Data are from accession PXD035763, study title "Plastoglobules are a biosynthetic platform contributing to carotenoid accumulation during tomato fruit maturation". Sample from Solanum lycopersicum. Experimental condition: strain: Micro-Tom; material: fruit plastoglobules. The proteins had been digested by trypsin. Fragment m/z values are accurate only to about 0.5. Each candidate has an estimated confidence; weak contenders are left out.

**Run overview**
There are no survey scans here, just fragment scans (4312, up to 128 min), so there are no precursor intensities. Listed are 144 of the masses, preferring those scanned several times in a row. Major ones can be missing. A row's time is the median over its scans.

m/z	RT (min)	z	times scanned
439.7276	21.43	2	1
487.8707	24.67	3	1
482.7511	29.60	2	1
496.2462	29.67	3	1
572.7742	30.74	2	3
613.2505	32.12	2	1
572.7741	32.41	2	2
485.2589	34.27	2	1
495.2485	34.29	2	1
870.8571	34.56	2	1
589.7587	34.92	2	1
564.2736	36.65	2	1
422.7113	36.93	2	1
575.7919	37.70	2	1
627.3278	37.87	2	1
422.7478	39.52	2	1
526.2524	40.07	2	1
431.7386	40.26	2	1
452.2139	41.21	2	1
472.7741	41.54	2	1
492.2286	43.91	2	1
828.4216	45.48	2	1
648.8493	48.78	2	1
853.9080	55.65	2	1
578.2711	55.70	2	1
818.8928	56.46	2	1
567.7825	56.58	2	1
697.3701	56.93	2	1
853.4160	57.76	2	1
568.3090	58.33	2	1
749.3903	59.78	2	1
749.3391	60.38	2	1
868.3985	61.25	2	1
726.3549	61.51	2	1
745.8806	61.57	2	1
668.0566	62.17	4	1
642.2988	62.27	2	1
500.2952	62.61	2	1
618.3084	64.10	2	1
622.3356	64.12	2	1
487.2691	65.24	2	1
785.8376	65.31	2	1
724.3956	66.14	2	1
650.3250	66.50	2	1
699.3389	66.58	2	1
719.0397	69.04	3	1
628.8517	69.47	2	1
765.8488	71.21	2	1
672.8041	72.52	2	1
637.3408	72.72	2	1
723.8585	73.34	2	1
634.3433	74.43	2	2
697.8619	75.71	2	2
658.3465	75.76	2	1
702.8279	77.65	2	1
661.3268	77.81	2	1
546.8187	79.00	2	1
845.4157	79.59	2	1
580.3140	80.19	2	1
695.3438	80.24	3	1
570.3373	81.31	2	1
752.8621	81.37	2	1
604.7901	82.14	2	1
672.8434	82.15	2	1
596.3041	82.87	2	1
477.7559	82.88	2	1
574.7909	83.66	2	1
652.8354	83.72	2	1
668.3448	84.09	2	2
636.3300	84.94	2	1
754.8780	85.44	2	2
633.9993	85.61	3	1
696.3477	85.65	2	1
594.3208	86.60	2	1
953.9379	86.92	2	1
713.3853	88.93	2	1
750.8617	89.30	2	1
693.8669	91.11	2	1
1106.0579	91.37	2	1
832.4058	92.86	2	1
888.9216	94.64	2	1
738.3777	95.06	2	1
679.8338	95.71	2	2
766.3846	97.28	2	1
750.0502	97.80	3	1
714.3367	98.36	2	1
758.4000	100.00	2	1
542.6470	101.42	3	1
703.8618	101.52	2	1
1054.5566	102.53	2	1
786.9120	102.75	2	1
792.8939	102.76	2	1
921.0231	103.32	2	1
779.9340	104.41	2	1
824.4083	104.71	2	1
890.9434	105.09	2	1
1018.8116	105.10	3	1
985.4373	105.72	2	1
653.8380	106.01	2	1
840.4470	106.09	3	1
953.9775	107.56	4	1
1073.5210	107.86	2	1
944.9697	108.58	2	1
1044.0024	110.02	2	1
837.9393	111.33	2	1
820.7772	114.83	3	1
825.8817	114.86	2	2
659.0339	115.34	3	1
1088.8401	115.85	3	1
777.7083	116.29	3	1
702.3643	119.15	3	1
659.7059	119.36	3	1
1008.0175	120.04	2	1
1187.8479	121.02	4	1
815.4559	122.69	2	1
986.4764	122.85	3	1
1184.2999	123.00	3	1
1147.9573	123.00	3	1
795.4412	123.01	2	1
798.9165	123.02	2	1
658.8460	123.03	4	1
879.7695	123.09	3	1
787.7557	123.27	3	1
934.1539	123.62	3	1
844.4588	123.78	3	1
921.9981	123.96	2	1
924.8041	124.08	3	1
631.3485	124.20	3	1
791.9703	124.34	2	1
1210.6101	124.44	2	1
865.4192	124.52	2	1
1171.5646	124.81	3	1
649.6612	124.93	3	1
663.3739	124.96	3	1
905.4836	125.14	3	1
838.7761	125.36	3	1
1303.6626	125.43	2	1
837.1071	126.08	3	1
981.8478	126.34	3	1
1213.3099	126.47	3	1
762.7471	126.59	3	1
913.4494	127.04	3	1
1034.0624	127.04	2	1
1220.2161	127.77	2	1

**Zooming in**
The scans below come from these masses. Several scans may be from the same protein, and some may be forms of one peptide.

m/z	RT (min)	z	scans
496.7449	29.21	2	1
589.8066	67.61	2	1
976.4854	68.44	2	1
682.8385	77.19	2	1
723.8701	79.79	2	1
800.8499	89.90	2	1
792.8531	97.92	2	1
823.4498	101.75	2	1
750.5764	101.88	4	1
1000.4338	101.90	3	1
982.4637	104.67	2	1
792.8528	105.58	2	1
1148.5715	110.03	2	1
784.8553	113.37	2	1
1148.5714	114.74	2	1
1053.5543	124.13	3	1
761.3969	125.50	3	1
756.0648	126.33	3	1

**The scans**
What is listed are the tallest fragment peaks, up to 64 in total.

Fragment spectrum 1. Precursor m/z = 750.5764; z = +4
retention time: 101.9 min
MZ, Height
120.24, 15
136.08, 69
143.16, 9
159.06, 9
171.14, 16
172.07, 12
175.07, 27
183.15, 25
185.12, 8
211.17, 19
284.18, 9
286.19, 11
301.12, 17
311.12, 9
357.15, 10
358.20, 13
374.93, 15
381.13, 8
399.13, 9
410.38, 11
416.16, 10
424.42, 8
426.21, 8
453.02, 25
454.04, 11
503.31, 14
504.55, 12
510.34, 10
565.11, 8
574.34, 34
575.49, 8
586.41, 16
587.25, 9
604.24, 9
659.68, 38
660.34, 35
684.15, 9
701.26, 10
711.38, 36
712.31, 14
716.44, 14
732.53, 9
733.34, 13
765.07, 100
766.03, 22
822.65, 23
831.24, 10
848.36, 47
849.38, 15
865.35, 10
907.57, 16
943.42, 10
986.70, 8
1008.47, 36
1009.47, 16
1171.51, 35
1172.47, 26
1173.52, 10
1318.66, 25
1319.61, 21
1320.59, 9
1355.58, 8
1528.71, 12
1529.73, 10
Leading candidate: NGEDMGNFYSAGLDPIFYC[Carbamidomethyl]HHANVDR
Posterior probability: 0.99
From: Polyphenol oxidase E, chloroplastic (Q08307)
What each peak is: 765.07 y(12)^2; 136.08 imm. Y; 848.36 y(7); 659.68 y(10)^2; 711.38 y(6); 1008.47 y(8); 1171.51 y(9); 574.34 y(5); 175.07 y(1); 1172.47 y(9) iso1; 1318.66 y(10); 822.65 y(13)^2; 1319.61 y(10) iso1; 301.12 b(3); 586.41 y(9)^2 or y(14)^3; 907.57 y(15)^2; 1009.47 y(8) iso1; 849.38 y(7) iso1; 120.24 imm. F; 716.44 y(11)^2; 503.31 y(4); 712.31 y(6) iso1; 1528.71 y(12); 865.35 b(8); 701.26 b(7)-NH3; 1529.73 y(12) iso1; 416.16 b(4); 943.42 y(16)^2 or y(24)^3; 604.24 b(6); 284.18 b(3)-NH3; 399.13 b(4)-NH3; 986.70 y(17)^2; 1355.58 b(24)^2; 575.49 y(5) iso1

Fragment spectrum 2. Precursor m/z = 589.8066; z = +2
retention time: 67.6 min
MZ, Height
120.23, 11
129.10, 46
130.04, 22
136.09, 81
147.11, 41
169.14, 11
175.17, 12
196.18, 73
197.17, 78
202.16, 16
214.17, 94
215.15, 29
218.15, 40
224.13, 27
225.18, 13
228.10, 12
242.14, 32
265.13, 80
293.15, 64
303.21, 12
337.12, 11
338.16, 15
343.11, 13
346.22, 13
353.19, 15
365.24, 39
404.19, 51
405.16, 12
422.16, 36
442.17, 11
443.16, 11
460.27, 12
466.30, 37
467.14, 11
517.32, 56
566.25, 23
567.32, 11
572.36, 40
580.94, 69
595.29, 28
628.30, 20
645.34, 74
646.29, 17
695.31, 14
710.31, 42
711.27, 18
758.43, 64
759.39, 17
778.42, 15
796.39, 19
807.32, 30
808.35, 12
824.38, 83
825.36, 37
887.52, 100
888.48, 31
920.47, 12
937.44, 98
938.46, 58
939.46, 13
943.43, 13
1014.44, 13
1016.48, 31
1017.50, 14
Leading candidate: QILNDETFAK
Posterior probability: 0.99
From: D-3-phosphoglycerate dehydrogenase (LOC101246616, A0A3Q7FRB5)
What each peak is: 937.44 y(8); 214.17 a(2); 824.38 y(7); 580.94 prec-H2O^2; 938.46 y(8) iso1; 129.10 y(1)-H2O; 710.31 y(6); 147.11 y(1); 218.15 y(2); 365.24 y(3); 825.36 y(7) iso1; 466.30 y(4); 242.14 b(2); 807.32 y(7)-NH3; 595.29 y(5); 224.13 b(2)-H2O; 566.25 b(5)-H2O; 796.39 b(7)-H2O; 711.27 y(6) iso1; 338.16 b(3)-NH3; 695.31 b(6)-H2O; 1014.44 b(9)-H2O; 943.43 b(8)-H2O; 808.35 y(7)-NH3 iso1; 920.47 y(8)-NH3; 467.14 y(4) iso1

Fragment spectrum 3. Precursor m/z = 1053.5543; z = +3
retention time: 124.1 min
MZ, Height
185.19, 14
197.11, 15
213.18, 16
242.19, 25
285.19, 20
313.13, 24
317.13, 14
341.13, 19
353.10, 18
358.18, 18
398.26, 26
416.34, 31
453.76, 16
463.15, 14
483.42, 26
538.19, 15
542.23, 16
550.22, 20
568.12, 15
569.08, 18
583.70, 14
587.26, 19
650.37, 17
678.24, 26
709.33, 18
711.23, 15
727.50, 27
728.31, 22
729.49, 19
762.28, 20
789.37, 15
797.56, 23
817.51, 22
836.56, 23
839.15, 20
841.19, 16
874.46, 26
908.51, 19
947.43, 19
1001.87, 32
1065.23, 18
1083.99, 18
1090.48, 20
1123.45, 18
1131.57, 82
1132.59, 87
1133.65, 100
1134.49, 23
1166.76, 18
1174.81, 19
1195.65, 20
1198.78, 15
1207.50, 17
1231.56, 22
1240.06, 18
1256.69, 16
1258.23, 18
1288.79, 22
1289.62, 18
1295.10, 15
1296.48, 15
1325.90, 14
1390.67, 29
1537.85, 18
Leading candidate: AIGVQLVSFDEALASADFISLHM[Oxidation]PLTPATK
Posterior probability: 0.90
From: D-3-phosphoglycerate dehydrogenase (LOC101246616, A0A3Q7FRB5)
What each peak is: 1131.57 a(11); 416.34 y(4); 727.50 y(7); 398.26 y(4)-H2O; 874.46 y(8); 242.19 b(3); 908.51 y(17)^2; 341.13 b(4); 1240.06 y(23)^2; 1065.23 y(20)^2; 185.19 b(2)

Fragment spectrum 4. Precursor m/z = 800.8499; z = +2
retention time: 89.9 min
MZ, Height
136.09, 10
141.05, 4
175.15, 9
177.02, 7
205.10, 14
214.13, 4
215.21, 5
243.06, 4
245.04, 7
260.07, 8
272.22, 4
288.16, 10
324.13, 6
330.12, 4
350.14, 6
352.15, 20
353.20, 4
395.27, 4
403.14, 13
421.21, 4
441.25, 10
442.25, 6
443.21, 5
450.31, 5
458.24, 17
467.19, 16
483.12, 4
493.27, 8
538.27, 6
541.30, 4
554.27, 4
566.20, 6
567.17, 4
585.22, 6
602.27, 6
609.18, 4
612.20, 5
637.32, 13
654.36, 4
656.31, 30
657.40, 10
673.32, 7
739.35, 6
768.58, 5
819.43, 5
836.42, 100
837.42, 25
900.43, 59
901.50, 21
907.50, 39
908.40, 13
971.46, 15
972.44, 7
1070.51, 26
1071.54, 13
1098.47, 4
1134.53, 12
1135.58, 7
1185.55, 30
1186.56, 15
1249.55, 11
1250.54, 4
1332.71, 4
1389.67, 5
Leading candidate: M[Oxidation]GFDYAPM[Oxidation]PTPWR
Posterior probability: 0.85
Next best: MGYDYAPM[Oxidation]PTPWR [0.15]
The fragments do not clearly separate these candidates.
From: Polyphenol oxidase E, chloroplastic (Q08307)
What each peak is (first sequence): 900.43 y(7); 656.31 y(5); 901.50 y(7) iso1; 352.15 b(3); 458.24 y(3); 467.19 b(4); 971.46 y(8); 205.10 b(2); 1134.53 y(9); 1249.55 y(10); 441.25 y(3)-NH3; 136.09 imm. Y; 657.40 y(5) iso1; 175.15 y(1); 673.32 a(6); 972.44 y(8) iso1; 1135.58 y(9) iso1; 177.02 a(2); 324.13 a(3); 602.27 a(5); 612.20 b(5)-H2O; 353.20 b(3) iso1; 541.30 y(4)-H2O; 1250.54 y(10) iso1

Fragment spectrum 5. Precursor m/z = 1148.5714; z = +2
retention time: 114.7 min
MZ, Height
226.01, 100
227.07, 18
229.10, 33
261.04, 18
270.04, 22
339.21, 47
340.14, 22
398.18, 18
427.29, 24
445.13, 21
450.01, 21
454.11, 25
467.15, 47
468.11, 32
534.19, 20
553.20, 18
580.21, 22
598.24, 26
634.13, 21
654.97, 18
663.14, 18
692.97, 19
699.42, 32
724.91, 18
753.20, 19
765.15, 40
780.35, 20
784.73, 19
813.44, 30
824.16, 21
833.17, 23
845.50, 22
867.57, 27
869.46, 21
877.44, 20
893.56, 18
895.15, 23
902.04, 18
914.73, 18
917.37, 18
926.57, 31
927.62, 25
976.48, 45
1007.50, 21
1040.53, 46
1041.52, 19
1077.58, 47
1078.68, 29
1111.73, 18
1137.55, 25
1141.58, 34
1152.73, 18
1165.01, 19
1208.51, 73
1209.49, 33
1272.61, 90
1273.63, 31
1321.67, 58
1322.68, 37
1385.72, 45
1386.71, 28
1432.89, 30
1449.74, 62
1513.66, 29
Leading candidate: EVDTPQLQIMTNNLTLM[Oxidation]YR
Posterior probability: 0.95
From: Polyphenol oxidase E, chloroplastic (Q08307)
What each peak is: 1272.61 y(10); 467.15 y(3)-H2O; 1040.53 y(8); 1385.72 y(11); 1141.58 y(9); 229.10 b(2); 699.42 y(5); 1273.63 y(10) iso1; 926.57 y(7); 1513.66 y(12); 1386.71 y(11) iso1; 598.24 y(4); 1137.55 b(10)-H2O; 427.29 b(4)-H2O; 580.21 y(4)-H2O; 1007.50 b(9)-NH3; 445.13 b(4); 1041.52 y(8) iso1; 893.56 b(8)-H2O

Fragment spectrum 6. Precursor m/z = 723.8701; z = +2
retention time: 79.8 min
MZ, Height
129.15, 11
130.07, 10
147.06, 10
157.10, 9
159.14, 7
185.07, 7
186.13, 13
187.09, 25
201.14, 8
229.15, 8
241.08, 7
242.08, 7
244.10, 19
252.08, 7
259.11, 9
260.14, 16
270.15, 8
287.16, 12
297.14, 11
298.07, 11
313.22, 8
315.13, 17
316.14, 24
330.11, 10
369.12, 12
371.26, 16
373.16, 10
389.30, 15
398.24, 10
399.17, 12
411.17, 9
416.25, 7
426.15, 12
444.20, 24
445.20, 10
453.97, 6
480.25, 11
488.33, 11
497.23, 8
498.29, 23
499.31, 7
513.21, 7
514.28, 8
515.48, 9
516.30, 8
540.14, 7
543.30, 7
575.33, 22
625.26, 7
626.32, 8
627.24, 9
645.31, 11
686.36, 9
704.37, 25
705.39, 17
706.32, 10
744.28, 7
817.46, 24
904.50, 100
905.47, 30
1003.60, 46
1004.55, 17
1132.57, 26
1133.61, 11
Leading candidate: AGGEEVSIESVEIK
Posterior probability: 0.99
From: Polyphenol oxidase E, chloroplastic (Q08307)
What each peak is: 904.50 y(8); 1003.60 y(9); 905.47 y(8) iso1; 1132.57 y(10); 704.37 y(6); 817.46 y(7); 444.20 b(5); 575.33 y(5); 1004.55 y(9) iso1; 315.13 b(4); 260.14 y(2); 371.26 y(3)-H2O; 389.30 y(3); 186.13 b(3); 426.15 b(5)-H2O; 287.16 a(4); 1133.61 y(10) iso1; 129.15 b(2) or y(1)-H2O; 488.33 y(4); 297.14 b(4)-H2O; 147.06 y(1); 686.36 y(6)-H2O; 543.30 b(6); 416.25 a(5); 242.08 y(2)-H2O

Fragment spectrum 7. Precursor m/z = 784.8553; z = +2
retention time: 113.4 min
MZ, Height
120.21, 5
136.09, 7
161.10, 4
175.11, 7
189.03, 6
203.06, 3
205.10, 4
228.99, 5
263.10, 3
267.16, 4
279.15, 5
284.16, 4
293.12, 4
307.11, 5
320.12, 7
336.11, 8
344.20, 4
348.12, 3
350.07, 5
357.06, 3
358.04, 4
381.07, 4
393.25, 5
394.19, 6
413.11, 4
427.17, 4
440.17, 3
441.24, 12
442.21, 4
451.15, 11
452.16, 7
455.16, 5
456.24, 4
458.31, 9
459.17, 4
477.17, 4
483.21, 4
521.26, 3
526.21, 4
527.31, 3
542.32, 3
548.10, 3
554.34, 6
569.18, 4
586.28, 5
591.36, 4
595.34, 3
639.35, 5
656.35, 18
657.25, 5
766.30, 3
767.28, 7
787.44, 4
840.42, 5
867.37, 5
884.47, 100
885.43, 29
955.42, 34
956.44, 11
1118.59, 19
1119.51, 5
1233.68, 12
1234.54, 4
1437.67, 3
Against scan 4, the neutral mass is about 31.99 Da lighter. The peaks in common include scan 4's y(1), y(3) and y(5).
Leading candidate: MGFDYAPMPTPWR
Posterior probability: 0.99
From: Polyphenol oxidase E, chloroplastic (Q08307)
What each peak is: 884.47 y(7); 955.42 y(8); 885.43 y(7) iso1; 1118.59 y(9); 656.35 y(5); 1233.68 y(10); 441.24 y(3)-NH3; 956.44 y(8) iso1; 451.15 b(4); 458.31 y(3); 336.11 b(3); 136.09 imm. Y; 175.11 y(1); 189.03 b(2); 394.19 y(6)^2; 867.37 y(7)-NH3; 1119.51 y(9) iso1; 639.35 y(5)-NH3; 586.28 a(5); 120.21 imm. F; 442.21 y(3)-NH3 iso1; 344.20 y(2)-NH3; 1234.54 y(10) iso1; 459.17 y(3) iso1; 787.44 y(6); 161.10 a(2); 440.17 y(3)-H2O; 1437.67 y(12); 542.32 y(4)-NH3

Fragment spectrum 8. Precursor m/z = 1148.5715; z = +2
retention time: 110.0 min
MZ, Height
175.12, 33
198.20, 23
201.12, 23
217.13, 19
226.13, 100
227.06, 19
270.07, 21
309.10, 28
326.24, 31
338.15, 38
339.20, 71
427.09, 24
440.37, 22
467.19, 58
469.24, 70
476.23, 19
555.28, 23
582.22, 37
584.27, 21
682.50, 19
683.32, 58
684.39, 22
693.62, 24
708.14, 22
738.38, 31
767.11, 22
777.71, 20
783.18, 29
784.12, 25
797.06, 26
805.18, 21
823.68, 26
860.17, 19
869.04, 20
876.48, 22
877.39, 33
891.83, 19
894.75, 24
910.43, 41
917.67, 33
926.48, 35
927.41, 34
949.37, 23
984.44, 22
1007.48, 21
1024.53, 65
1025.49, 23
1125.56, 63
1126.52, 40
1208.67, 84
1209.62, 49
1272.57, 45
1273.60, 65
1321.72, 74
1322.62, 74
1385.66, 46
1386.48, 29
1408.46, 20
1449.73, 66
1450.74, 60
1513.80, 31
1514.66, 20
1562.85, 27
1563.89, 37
Same precursor as scan 5, but 5 min earlier. A modification may sit on another residue here, which would move the fragments between the two sites. The peaks in common include scan 5's y(10), y(11) and y(12).
Leading candidate: EVDTPQLQIM[Oxidation]TNNLTLMYR
Posterior probability: 0.90
Next best: DVETPQLQIM[Oxidation]TNNLTLMYR [0.10]
The fragments do not clearly separate these candidates.
From: Polyphenol oxidase E, chloroplastic (Q08307)
What each peak is (first sequence): 469.24 y(3); 1024.53 y(8) or b(9); 1125.56 y(9); 683.32 y(5); 1385.66 y(11); 1272.57 y(10); 910.43 y(7); 1126.52 y(9) iso1; 338.15 y(2); 582.22 y(4); 926.48 y(15)^2; 175.12 y(1); 1513.80 y(12); 1386.48 y(11) iso1; 427.09 b(4)-H2O; 693.62 y(11)^2; 201.12 a(2); 684.39 y(5) iso1; 1007.48 b(9)-NH3 or y(8)-NH3; 1514.66 y(12) iso1; 869.04 y(14)-H2O^2

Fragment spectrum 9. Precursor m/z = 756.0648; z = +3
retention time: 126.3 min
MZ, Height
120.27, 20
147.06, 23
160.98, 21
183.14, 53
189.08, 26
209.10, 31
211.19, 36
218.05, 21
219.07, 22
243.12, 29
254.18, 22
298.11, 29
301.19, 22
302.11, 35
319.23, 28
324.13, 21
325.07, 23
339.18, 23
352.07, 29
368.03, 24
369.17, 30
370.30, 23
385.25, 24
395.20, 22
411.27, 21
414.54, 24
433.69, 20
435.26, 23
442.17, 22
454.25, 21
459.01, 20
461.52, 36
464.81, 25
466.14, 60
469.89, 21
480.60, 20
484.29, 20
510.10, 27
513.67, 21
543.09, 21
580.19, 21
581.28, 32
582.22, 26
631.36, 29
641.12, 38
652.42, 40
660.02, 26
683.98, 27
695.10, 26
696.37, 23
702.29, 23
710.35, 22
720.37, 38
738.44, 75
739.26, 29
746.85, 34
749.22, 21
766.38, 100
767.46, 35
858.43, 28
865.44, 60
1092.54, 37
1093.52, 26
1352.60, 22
Leading candidate: GMIEPISSVFINLVNADFTAK
Posterior probability: 0.99
From: D-3-phosphoglycerate dehydrogenase (LOC101246616, A0A3Q7FRB5)
What each peak is: 766.38 y(7); 865.44 y(8); 466.14 y(4); 652.42 y(6); 1092.54 y(10); 302.11 b(3); 767.46 y(7) iso1; 581.28 y(5); 319.23 y(3); 189.08 b(2); 1093.52 y(10) iso1; 147.06 y(1); 301.19 y(3)-H2O; 1352.60 y(12); 710.35 b(7)-H2O; 218.05 y(2); 160.98 a(2)

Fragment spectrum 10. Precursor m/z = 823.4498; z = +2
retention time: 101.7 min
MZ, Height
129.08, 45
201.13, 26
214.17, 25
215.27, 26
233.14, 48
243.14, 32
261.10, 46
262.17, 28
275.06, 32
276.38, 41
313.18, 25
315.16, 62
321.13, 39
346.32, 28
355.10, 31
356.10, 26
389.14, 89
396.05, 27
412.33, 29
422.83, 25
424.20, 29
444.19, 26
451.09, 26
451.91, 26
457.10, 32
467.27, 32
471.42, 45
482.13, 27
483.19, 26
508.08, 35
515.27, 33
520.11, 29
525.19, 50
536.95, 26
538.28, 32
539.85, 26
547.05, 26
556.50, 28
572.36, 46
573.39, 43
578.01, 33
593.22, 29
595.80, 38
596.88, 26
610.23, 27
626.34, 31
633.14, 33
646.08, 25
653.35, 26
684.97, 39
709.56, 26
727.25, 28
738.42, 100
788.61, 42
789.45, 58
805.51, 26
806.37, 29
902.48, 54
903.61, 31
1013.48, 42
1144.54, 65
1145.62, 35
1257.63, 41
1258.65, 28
Leading candidate: LFQLNQLSLNEAQK
Posterior probability: 0.99
From: Cyclin N-terminal domain-containing protein (A0A3Q7FWS2)
What each peak is: 389.14 b(3); 1144.54 y(10); 789.45 y(7); 902.48 y(8); 233.14 a(2); 261.10 b(2); 129.08 y(1)-H2O; 1257.63 y(11); 1145.62 y(10) iso1; 275.06 y(2); 243.14 b(2)-H2O; 903.61 y(8) iso1; 346.32 y(3); 727.25 b(6)-NH3; 1258.65 y(11) iso1; 451.91 y(8)^2

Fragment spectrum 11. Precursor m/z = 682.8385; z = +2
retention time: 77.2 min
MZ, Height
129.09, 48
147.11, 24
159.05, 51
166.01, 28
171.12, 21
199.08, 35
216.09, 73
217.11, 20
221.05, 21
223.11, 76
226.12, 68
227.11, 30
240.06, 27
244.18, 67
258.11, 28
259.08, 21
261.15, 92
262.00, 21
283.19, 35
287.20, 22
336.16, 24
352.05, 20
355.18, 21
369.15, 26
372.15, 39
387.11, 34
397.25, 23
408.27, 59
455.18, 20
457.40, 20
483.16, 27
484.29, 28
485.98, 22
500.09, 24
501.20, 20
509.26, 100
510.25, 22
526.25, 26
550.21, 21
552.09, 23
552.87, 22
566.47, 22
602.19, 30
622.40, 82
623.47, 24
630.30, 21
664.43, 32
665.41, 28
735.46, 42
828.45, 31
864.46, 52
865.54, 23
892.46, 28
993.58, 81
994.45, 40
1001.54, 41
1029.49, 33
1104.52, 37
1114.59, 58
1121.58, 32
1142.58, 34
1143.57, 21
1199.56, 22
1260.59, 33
Leading candidate: NEQEEILTFNK
Posterior probability: 0.99
From: Polyphenol oxidase E, chloroplastic (Q08307)
What each peak is: 509.26 y(4); 261.15 y(2); 622.40 y(5); 993.58 y(8); 216.09 a(2); 226.12 b(2)-H2O; 244.18 b(2); 408.27 y(3); 864.46 y(7); 129.09 y(1)-H2O; 735.46 y(6); 994.45 y(8) iso1; 372.15 b(3); 1104.52 b(9); 1121.58 y(9); 484.29 b(4)-NH3; 483.16 b(4)-H2O; 623.47 y(5) iso1; 147.11 y(1); 865.54 y(7) iso1; 510.25 y(4) iso1; 630.30 b(5); 355.18 b(3)-NH3; 501.20 b(4)

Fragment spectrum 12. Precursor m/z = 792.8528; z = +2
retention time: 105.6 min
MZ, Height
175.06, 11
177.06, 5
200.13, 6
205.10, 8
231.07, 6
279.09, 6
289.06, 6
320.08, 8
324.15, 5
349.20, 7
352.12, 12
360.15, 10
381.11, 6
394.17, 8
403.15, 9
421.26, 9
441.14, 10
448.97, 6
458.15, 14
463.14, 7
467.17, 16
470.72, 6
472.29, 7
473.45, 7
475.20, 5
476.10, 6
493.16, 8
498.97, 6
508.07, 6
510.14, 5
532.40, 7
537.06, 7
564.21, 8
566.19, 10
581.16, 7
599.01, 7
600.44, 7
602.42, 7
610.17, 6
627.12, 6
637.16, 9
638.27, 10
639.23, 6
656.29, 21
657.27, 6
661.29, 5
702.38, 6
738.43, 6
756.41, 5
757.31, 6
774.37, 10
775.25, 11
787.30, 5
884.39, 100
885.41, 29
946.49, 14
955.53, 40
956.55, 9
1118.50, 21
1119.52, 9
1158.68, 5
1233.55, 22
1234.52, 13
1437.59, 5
Compared with scan 4, this peptide measures about 15.99 Da lighter. The peaks in common include scan 4's b(2), b(3), b(4), y(1), y(3) and y(5). Moved by the same mass: scan 4's y(7) to 884.39, y(8) to 955.53, y(9) to 1118.50, y(10) to 1233.55.
Leading candidate: M[Oxidation]GFDYAPMPTPWR
Posterior probability: 0.85
Next best: MGYDYAPMPTPWR [0.15]
The fragments do not clearly separate these candidates.
From: Polyphenol oxidase E, chloroplastic (Q08307)
What each peak is (first sequence): 884.39 y(7); 955.53 y(8); 885.41 y(7) iso1; 1233.55 y(10); 656.29 y(5); 1118.50 y(9); 467.17 b(4); 458.15 y(3); 1234.52 y(10) iso1; 352.12 b(3); 175.06 y(1); 441.14 y(3)-NH3; 638.27 y(5)-H2O; 1119.52 y(9) iso1; 956.55 y(8) iso1; 394.17 y(6)^2; 205.10 b(2); 448.97 b(4)-H2O; 657.27 y(5) iso1; 1437.59 y(12); 787.30 y(6); 177.06 a(2); 324.15 a(3)

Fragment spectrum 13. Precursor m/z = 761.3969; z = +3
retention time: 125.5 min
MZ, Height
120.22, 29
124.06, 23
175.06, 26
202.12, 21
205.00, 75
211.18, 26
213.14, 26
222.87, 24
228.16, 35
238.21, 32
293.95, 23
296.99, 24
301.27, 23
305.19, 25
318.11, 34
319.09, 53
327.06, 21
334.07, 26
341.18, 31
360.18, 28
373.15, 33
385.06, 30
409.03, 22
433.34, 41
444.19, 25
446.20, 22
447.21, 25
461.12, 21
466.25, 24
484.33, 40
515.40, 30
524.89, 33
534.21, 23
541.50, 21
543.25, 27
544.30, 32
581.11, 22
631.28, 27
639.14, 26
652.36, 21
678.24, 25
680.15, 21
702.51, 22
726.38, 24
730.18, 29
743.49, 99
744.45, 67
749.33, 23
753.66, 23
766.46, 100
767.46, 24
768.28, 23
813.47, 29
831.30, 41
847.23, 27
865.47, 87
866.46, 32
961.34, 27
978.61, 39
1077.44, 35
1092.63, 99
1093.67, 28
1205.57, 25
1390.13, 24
Relative to scan 9, this peptide measures about 16.00 Da heavier. Recurring here: scan 9's y(3), y(4), y(5), y(6), y(7), y(8) and y(10). Moved by the same mass: that scan's b(2) to 205.00, b(3) to 318.11.
Leading candidate: GM[Oxidation]IEPISSVFINLVNADFTAK
Posterior probability: 0.99
From: D-3-phosphoglycerate dehydrogenase (LOC101246616, A0A3Q7FRB5)
What each peak is: 766.46 y(7); 1092.63 y(10); 865.47 y(8); 205.00 b(2); 319.09 y(3); 433.34 y(8)^2; 831.30 b(8); 978.61 y(9); 1077.44 b(10); 318.11 b(3); 544.30 b(5); 866.46 y(8) iso1; 813.47 y(15)^2 or b(8)-H2O; 120.22 imm. F; 1093.67 y(10) iso1; 447.21 b(4); 1205.57 y(11); 767.46 y(7) iso1; 466.25 y(4); 726.38 y(13)^2 or b(7)-H2O; 301.27 y(3)-H2O; 749.33 y(7)-NH3; 581.11 y(5); 652.36 y(6)

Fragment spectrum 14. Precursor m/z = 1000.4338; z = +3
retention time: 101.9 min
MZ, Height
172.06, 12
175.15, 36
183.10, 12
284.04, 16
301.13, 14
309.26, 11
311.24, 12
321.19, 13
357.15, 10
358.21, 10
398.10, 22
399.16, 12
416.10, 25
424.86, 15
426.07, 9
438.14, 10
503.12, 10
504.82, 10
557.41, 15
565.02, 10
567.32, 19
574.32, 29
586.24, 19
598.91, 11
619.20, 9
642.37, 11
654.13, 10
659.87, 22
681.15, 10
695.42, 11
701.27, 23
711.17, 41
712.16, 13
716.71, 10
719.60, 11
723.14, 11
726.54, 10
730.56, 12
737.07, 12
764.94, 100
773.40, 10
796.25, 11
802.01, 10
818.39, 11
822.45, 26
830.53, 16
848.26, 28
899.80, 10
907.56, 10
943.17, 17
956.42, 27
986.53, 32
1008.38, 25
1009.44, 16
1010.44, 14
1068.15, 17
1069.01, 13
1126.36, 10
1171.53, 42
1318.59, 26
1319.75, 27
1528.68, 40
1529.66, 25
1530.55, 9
Same neutral mass as scan 1, at another charge and at about the same time. Recurring here: scan 1's y(9), y(10), y(10)^2, y(12), y(12)^2, y(13)^2, y(15)^2 and y(17)^2.
Leading candidate: NGEDMGNFYSAGLDPIFYC[Carbamidomethyl]HHANVDR
Posterior probability: 0.99
From: Polyphenol oxidase E, chloroplastic (Q08307)
What each peak is: 764.94 y(12)^2; 1171.53 y(9); 711.17 y(6); 1528.68 y(12); 175.15 y(1); 986.53 y(17)^2; 574.32 y(5); 848.26 y(7) or b(8)-NH3; 822.45 y(13)^2; 1318.59 y(10); 1529.66 y(12) iso1; 416.10 b(4); 1008.38 y(8); 701.27 b(7)-NH3; 659.87 y(10)^2; 398.10 b(4)-H2O; 1068.15 y(18)^2; 943.17 y(16)^2; 1009.44 y(8) iso1; 284.04 b(3)-NH3; 424.86 y(7)^2; 301.13 b(3); 712.16 y(6) iso1; 172.06 b(2); 503.12 y(4); 504.82 y(8)^2; 907.56 y(15)^2

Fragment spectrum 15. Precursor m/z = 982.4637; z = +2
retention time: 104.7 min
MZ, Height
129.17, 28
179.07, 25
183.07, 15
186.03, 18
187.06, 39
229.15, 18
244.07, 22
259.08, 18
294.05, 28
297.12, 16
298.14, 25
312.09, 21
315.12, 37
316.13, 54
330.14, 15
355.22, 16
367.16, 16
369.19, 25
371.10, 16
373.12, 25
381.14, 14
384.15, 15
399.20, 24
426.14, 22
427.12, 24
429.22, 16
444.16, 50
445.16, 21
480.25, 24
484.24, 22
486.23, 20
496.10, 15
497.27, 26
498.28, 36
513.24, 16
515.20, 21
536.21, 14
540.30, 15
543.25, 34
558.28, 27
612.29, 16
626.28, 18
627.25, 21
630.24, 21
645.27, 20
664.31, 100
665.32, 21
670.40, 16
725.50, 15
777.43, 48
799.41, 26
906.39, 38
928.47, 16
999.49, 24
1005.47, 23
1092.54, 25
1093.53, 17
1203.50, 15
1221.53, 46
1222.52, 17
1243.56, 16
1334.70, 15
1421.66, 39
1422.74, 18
Against scan 6, the neutral mass is about 517.19 Da heavier. The peaks in common include that scan's b(3), b(4), b(5) and b(6). Shifted by that mass: scan 6's y(1) to 664.31 (y(5) here), y(2) to 777.43 (y(6) here), y(3) to 906.39 (y(7) here), y(4) to 1005.47 (y(8) here), y(5) to 1092.54 (y(9) here).
Leading candidate: AGGEEVSIESVEIKLEDC[Carbamidomethyl]
Posterior probability: 0.99
From: Polyphenol oxidase E, chloroplastic (Q08307)
What each peak is: 664.31 y(5); 444.16 b(5); 777.43 y(6); 1221.53 y(10); 1421.66 y(12); 906.39 y(7); 315.12 b(4); 543.25 b(6); 294.05 y(2); 129.17 b(2); 179.07 y(1); 1092.54 y(9); 1005.47 y(8); 426.14 b(5)-H2O; 515.20 a(6); 630.24 b(7); 665.32 y(5) iso1; 1422.74 y(12) iso1; 186.03 b(3); 1222.52 y(10) iso1; 1093.53 y(9) iso1; 612.29 b(7)-H2O; 297.12 b(4)-H2O; 1334.70 y(11); 536.21 y(4)

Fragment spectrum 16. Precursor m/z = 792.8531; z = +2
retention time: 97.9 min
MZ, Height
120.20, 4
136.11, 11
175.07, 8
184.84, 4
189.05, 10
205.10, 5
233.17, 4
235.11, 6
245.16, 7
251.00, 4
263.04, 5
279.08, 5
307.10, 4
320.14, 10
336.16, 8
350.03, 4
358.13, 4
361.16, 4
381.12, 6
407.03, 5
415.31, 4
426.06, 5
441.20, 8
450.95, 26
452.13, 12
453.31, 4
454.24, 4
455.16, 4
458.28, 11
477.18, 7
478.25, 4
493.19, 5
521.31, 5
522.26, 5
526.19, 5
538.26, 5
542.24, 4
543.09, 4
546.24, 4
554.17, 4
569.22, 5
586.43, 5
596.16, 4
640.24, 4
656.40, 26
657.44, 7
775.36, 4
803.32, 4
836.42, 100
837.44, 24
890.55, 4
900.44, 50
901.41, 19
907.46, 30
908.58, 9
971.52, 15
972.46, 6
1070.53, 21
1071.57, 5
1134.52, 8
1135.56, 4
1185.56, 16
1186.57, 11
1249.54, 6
The same precursor as scan 12, but 8 min earlier. A modification may sit on another residue here, which would move the fragments between the two sites. Shared peaks include scan 12's y(1), y(3) and y(5).
Leading candidate: MGFDYAPM[Oxidation]PTPWR
Posterior probability: 0.99
From: Polyphenol oxidase E, chloroplastic (Q08307)
What each peak is: 900.44 y(7); 656.40 y(5); 450.95 y(7)^2; 901.41 y(7) iso1; 971.52 y(8); 458.28 y(3); 136.11 imm. Y; 189.05 b(2); 336.16 b(3); 1134.52 y(9); 175.07 y(1); 441.20 y(3)-NH3; 657.44 y(5) iso1; 972.46 y(8) iso1; 1249.54 y(10); 1135.56 y(9) iso1; 120.20 imm. F; 803.32 y(6); 542.24 y(4)-NH3; 361.16 y(2); 596.16 b(5)-H2O

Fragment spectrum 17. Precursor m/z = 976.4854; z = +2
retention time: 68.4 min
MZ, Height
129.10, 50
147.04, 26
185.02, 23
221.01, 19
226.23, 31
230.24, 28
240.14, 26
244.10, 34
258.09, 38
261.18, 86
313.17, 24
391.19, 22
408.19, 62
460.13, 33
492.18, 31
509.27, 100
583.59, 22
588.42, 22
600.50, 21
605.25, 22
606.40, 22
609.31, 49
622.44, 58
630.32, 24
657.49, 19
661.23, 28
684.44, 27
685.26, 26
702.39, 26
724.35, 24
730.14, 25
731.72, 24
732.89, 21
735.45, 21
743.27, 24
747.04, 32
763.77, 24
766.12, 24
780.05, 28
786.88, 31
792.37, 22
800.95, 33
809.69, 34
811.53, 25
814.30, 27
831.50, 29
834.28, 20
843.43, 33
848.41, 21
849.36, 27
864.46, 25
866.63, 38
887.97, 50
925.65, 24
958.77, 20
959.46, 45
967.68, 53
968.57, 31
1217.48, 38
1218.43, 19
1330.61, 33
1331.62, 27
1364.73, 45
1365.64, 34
Against scan 11, this peptide measures about 587.29 Da heavier. The peaks in common include that scan's y(1), y(2), y(3), y(4), y(5), y(6) and y(7). Shifted by that mass: scan 11's b(2) to 831.50 (b(7) here), b(3) to 959.46 (b(8) here), b(5) to 1217.48 (b(10) here).
Leading candidate: TTQEKNEQEEILTFNK
Posterior probability: 0.99
From: Polyphenol oxidase E, chloroplastic (Q08307)
What each peak is: 509.27 y(4); 261.18 y(2); 408.19 y(3); 622.44 y(5); 967.68 prec-H2O^2; 129.10 y(1)-H2O; 609.31 b(10)^2; 1364.73 y(11); 959.46 b(8); 1217.48 b(10); 244.10 y(2)-NH3; 1365.64 y(11) iso1; 460.13 b(4); 1330.61 b(11); 747.04 y(12)^2; 831.50 b(7); 1331.62 b(11) iso1; 814.30 b(7)-NH3; 684.44 b(6)-H2O; 147.04 y(1); 702.39 b(6); 811.53 y(13)^2; 864.46 y(7); 313.17 b(3)-H2O; 185.02 b(2)-H2O; 588.42 b(5); 391.19 y(3)-NH3; 605.25 y(5)-NH3; 735.45 y(6); 1218.43 b(10) iso1

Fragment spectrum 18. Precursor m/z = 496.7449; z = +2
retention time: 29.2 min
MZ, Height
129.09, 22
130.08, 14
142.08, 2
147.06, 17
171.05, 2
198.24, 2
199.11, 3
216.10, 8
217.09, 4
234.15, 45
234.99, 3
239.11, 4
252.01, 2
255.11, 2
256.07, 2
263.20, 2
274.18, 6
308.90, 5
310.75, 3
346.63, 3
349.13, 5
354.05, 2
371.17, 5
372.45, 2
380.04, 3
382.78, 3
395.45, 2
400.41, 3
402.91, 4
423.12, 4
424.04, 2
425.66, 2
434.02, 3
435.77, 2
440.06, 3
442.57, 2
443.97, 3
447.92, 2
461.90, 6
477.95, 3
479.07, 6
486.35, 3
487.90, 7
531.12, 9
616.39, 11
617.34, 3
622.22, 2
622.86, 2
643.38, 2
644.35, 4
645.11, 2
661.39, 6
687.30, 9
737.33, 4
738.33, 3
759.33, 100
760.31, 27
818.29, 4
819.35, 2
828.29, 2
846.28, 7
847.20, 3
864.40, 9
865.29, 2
Leading candidate: VRDC[Carbamidomethyl]LDSK
Posterior probability: 0.99
From: Polyphenol oxidase E, chloroplastic (Q08307)
What each peak is: 759.33 b(6); 234.15 y(2); 760.31 b(6) iso1; 129.09 y(1)-H2O; 147.06 y(1); 531.12 b(4); 216.10 y(2)-H2O; 846.28 b(7); 371.17 b(3); 349.13 y(3); 644.35 b(5); 239.11 b(2)-NH3; 737.33 y(6); 847.20 b(7) iso1; 354.05 b(3)-NH3; 622.22 y(5); 828.29 b(7)-H2O

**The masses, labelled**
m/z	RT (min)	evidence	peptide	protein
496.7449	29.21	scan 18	VRDC[Carbamidomethyl]LDSK	Polyphenol oxidase E, chloroplastic (Q08307)
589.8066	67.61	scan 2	QILNDETFAK	D-3-phosphoglycerate dehydrogenase (A0A3Q7FRB5)
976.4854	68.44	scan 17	TTQEKNEQEEILTFNK	Polyphenol oxidase E, chloroplastic (Q08307)
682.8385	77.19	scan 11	NEQEEILTFNK	Polyphenol oxidase E, chloroplastic (Q08307)
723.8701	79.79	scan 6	AGGEEVSIESVEIK	Polyphenol oxidase E, chloroplastic (Q08307)
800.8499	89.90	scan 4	M[Oxidation]GFDYAPM[Oxidation]PTPWR	Polyphenol oxidase E, chloroplastic (Q08307)
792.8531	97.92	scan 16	MGFDYAPM[Oxidation]PTPWR	Polyphenol oxidase E, chloroplastic (Q08307)
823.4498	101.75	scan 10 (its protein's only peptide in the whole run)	LFQLNQLSLNEAQK	Cyclin N-terminal domain-containing protein (A0A3Q7FWS2) (rests on one peptide)
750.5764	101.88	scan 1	NGEDMGNFYSAGLDPIFYC[Carbamidomethyl]HHANVDR	Polyphenol oxidase E, chloroplastic (Q08307)
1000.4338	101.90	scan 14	NGEDMGNFYSAGLDPIFYC[Carbamidomethyl]HHANVDR	Polyphenol oxidase E, chloroplastic (Q08307)
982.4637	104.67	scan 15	AGGEEVSIESVEIKLEDC[Carbamidomethyl]	Polyphenol oxidase E, chloroplastic (Q08307)
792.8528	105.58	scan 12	M[Oxidation]GFDYAPMPTPWR	Polyphenol oxidase E, chloroplastic (Q08307)
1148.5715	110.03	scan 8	EVDTPQLQIM[Oxidation]TNNLTLMYR	Polyphenol oxidase E, chloroplastic (Q08307)
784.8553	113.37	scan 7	MGFDYAPMPTPWR	Polyphenol oxidase E, chloroplastic (Q08307)
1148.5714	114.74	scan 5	EVDTPQLQIMTNNLTLM[Oxidation]YR	Polyphenol oxidase E, chloroplastic (Q08307)
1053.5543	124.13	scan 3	AIGVQLVSFDEALASADFISLHM[Oxidation]PLTPATK	D-3-phosphoglycerate dehydrogenase (A0A3Q7FRB5)
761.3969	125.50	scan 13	GM[Oxidation]IEPISSVFINLVNADFTAK	D-3-phosphoglycerate dehydrogenase (A0A3Q7FRB5)
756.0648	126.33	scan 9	GMIEPISSVFINLVNADFTAK	D-3-phosphoglycerate dehydrogenase (A0A3Q7FRB5)

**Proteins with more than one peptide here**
- Scans 1, 4, 5, 6, 7, 8, 11, 12, 14, 15, 16, 17 and 18: 8 peptides of Polyphenol oxidase E, chloroplastic (Q08307). These scans cover residues 275-293, 343-368, 407-414, 416-428, 474-489 and 570-587 of its 587 residues.
- Scans 2, 3, 9 and 13: 3 peptides of D-3-phosphoglycerate dehydrogenase (LOC101246616, A0A3Q7FRB5). These scans cover residues 237-276 and 434-454 of its 600 residues.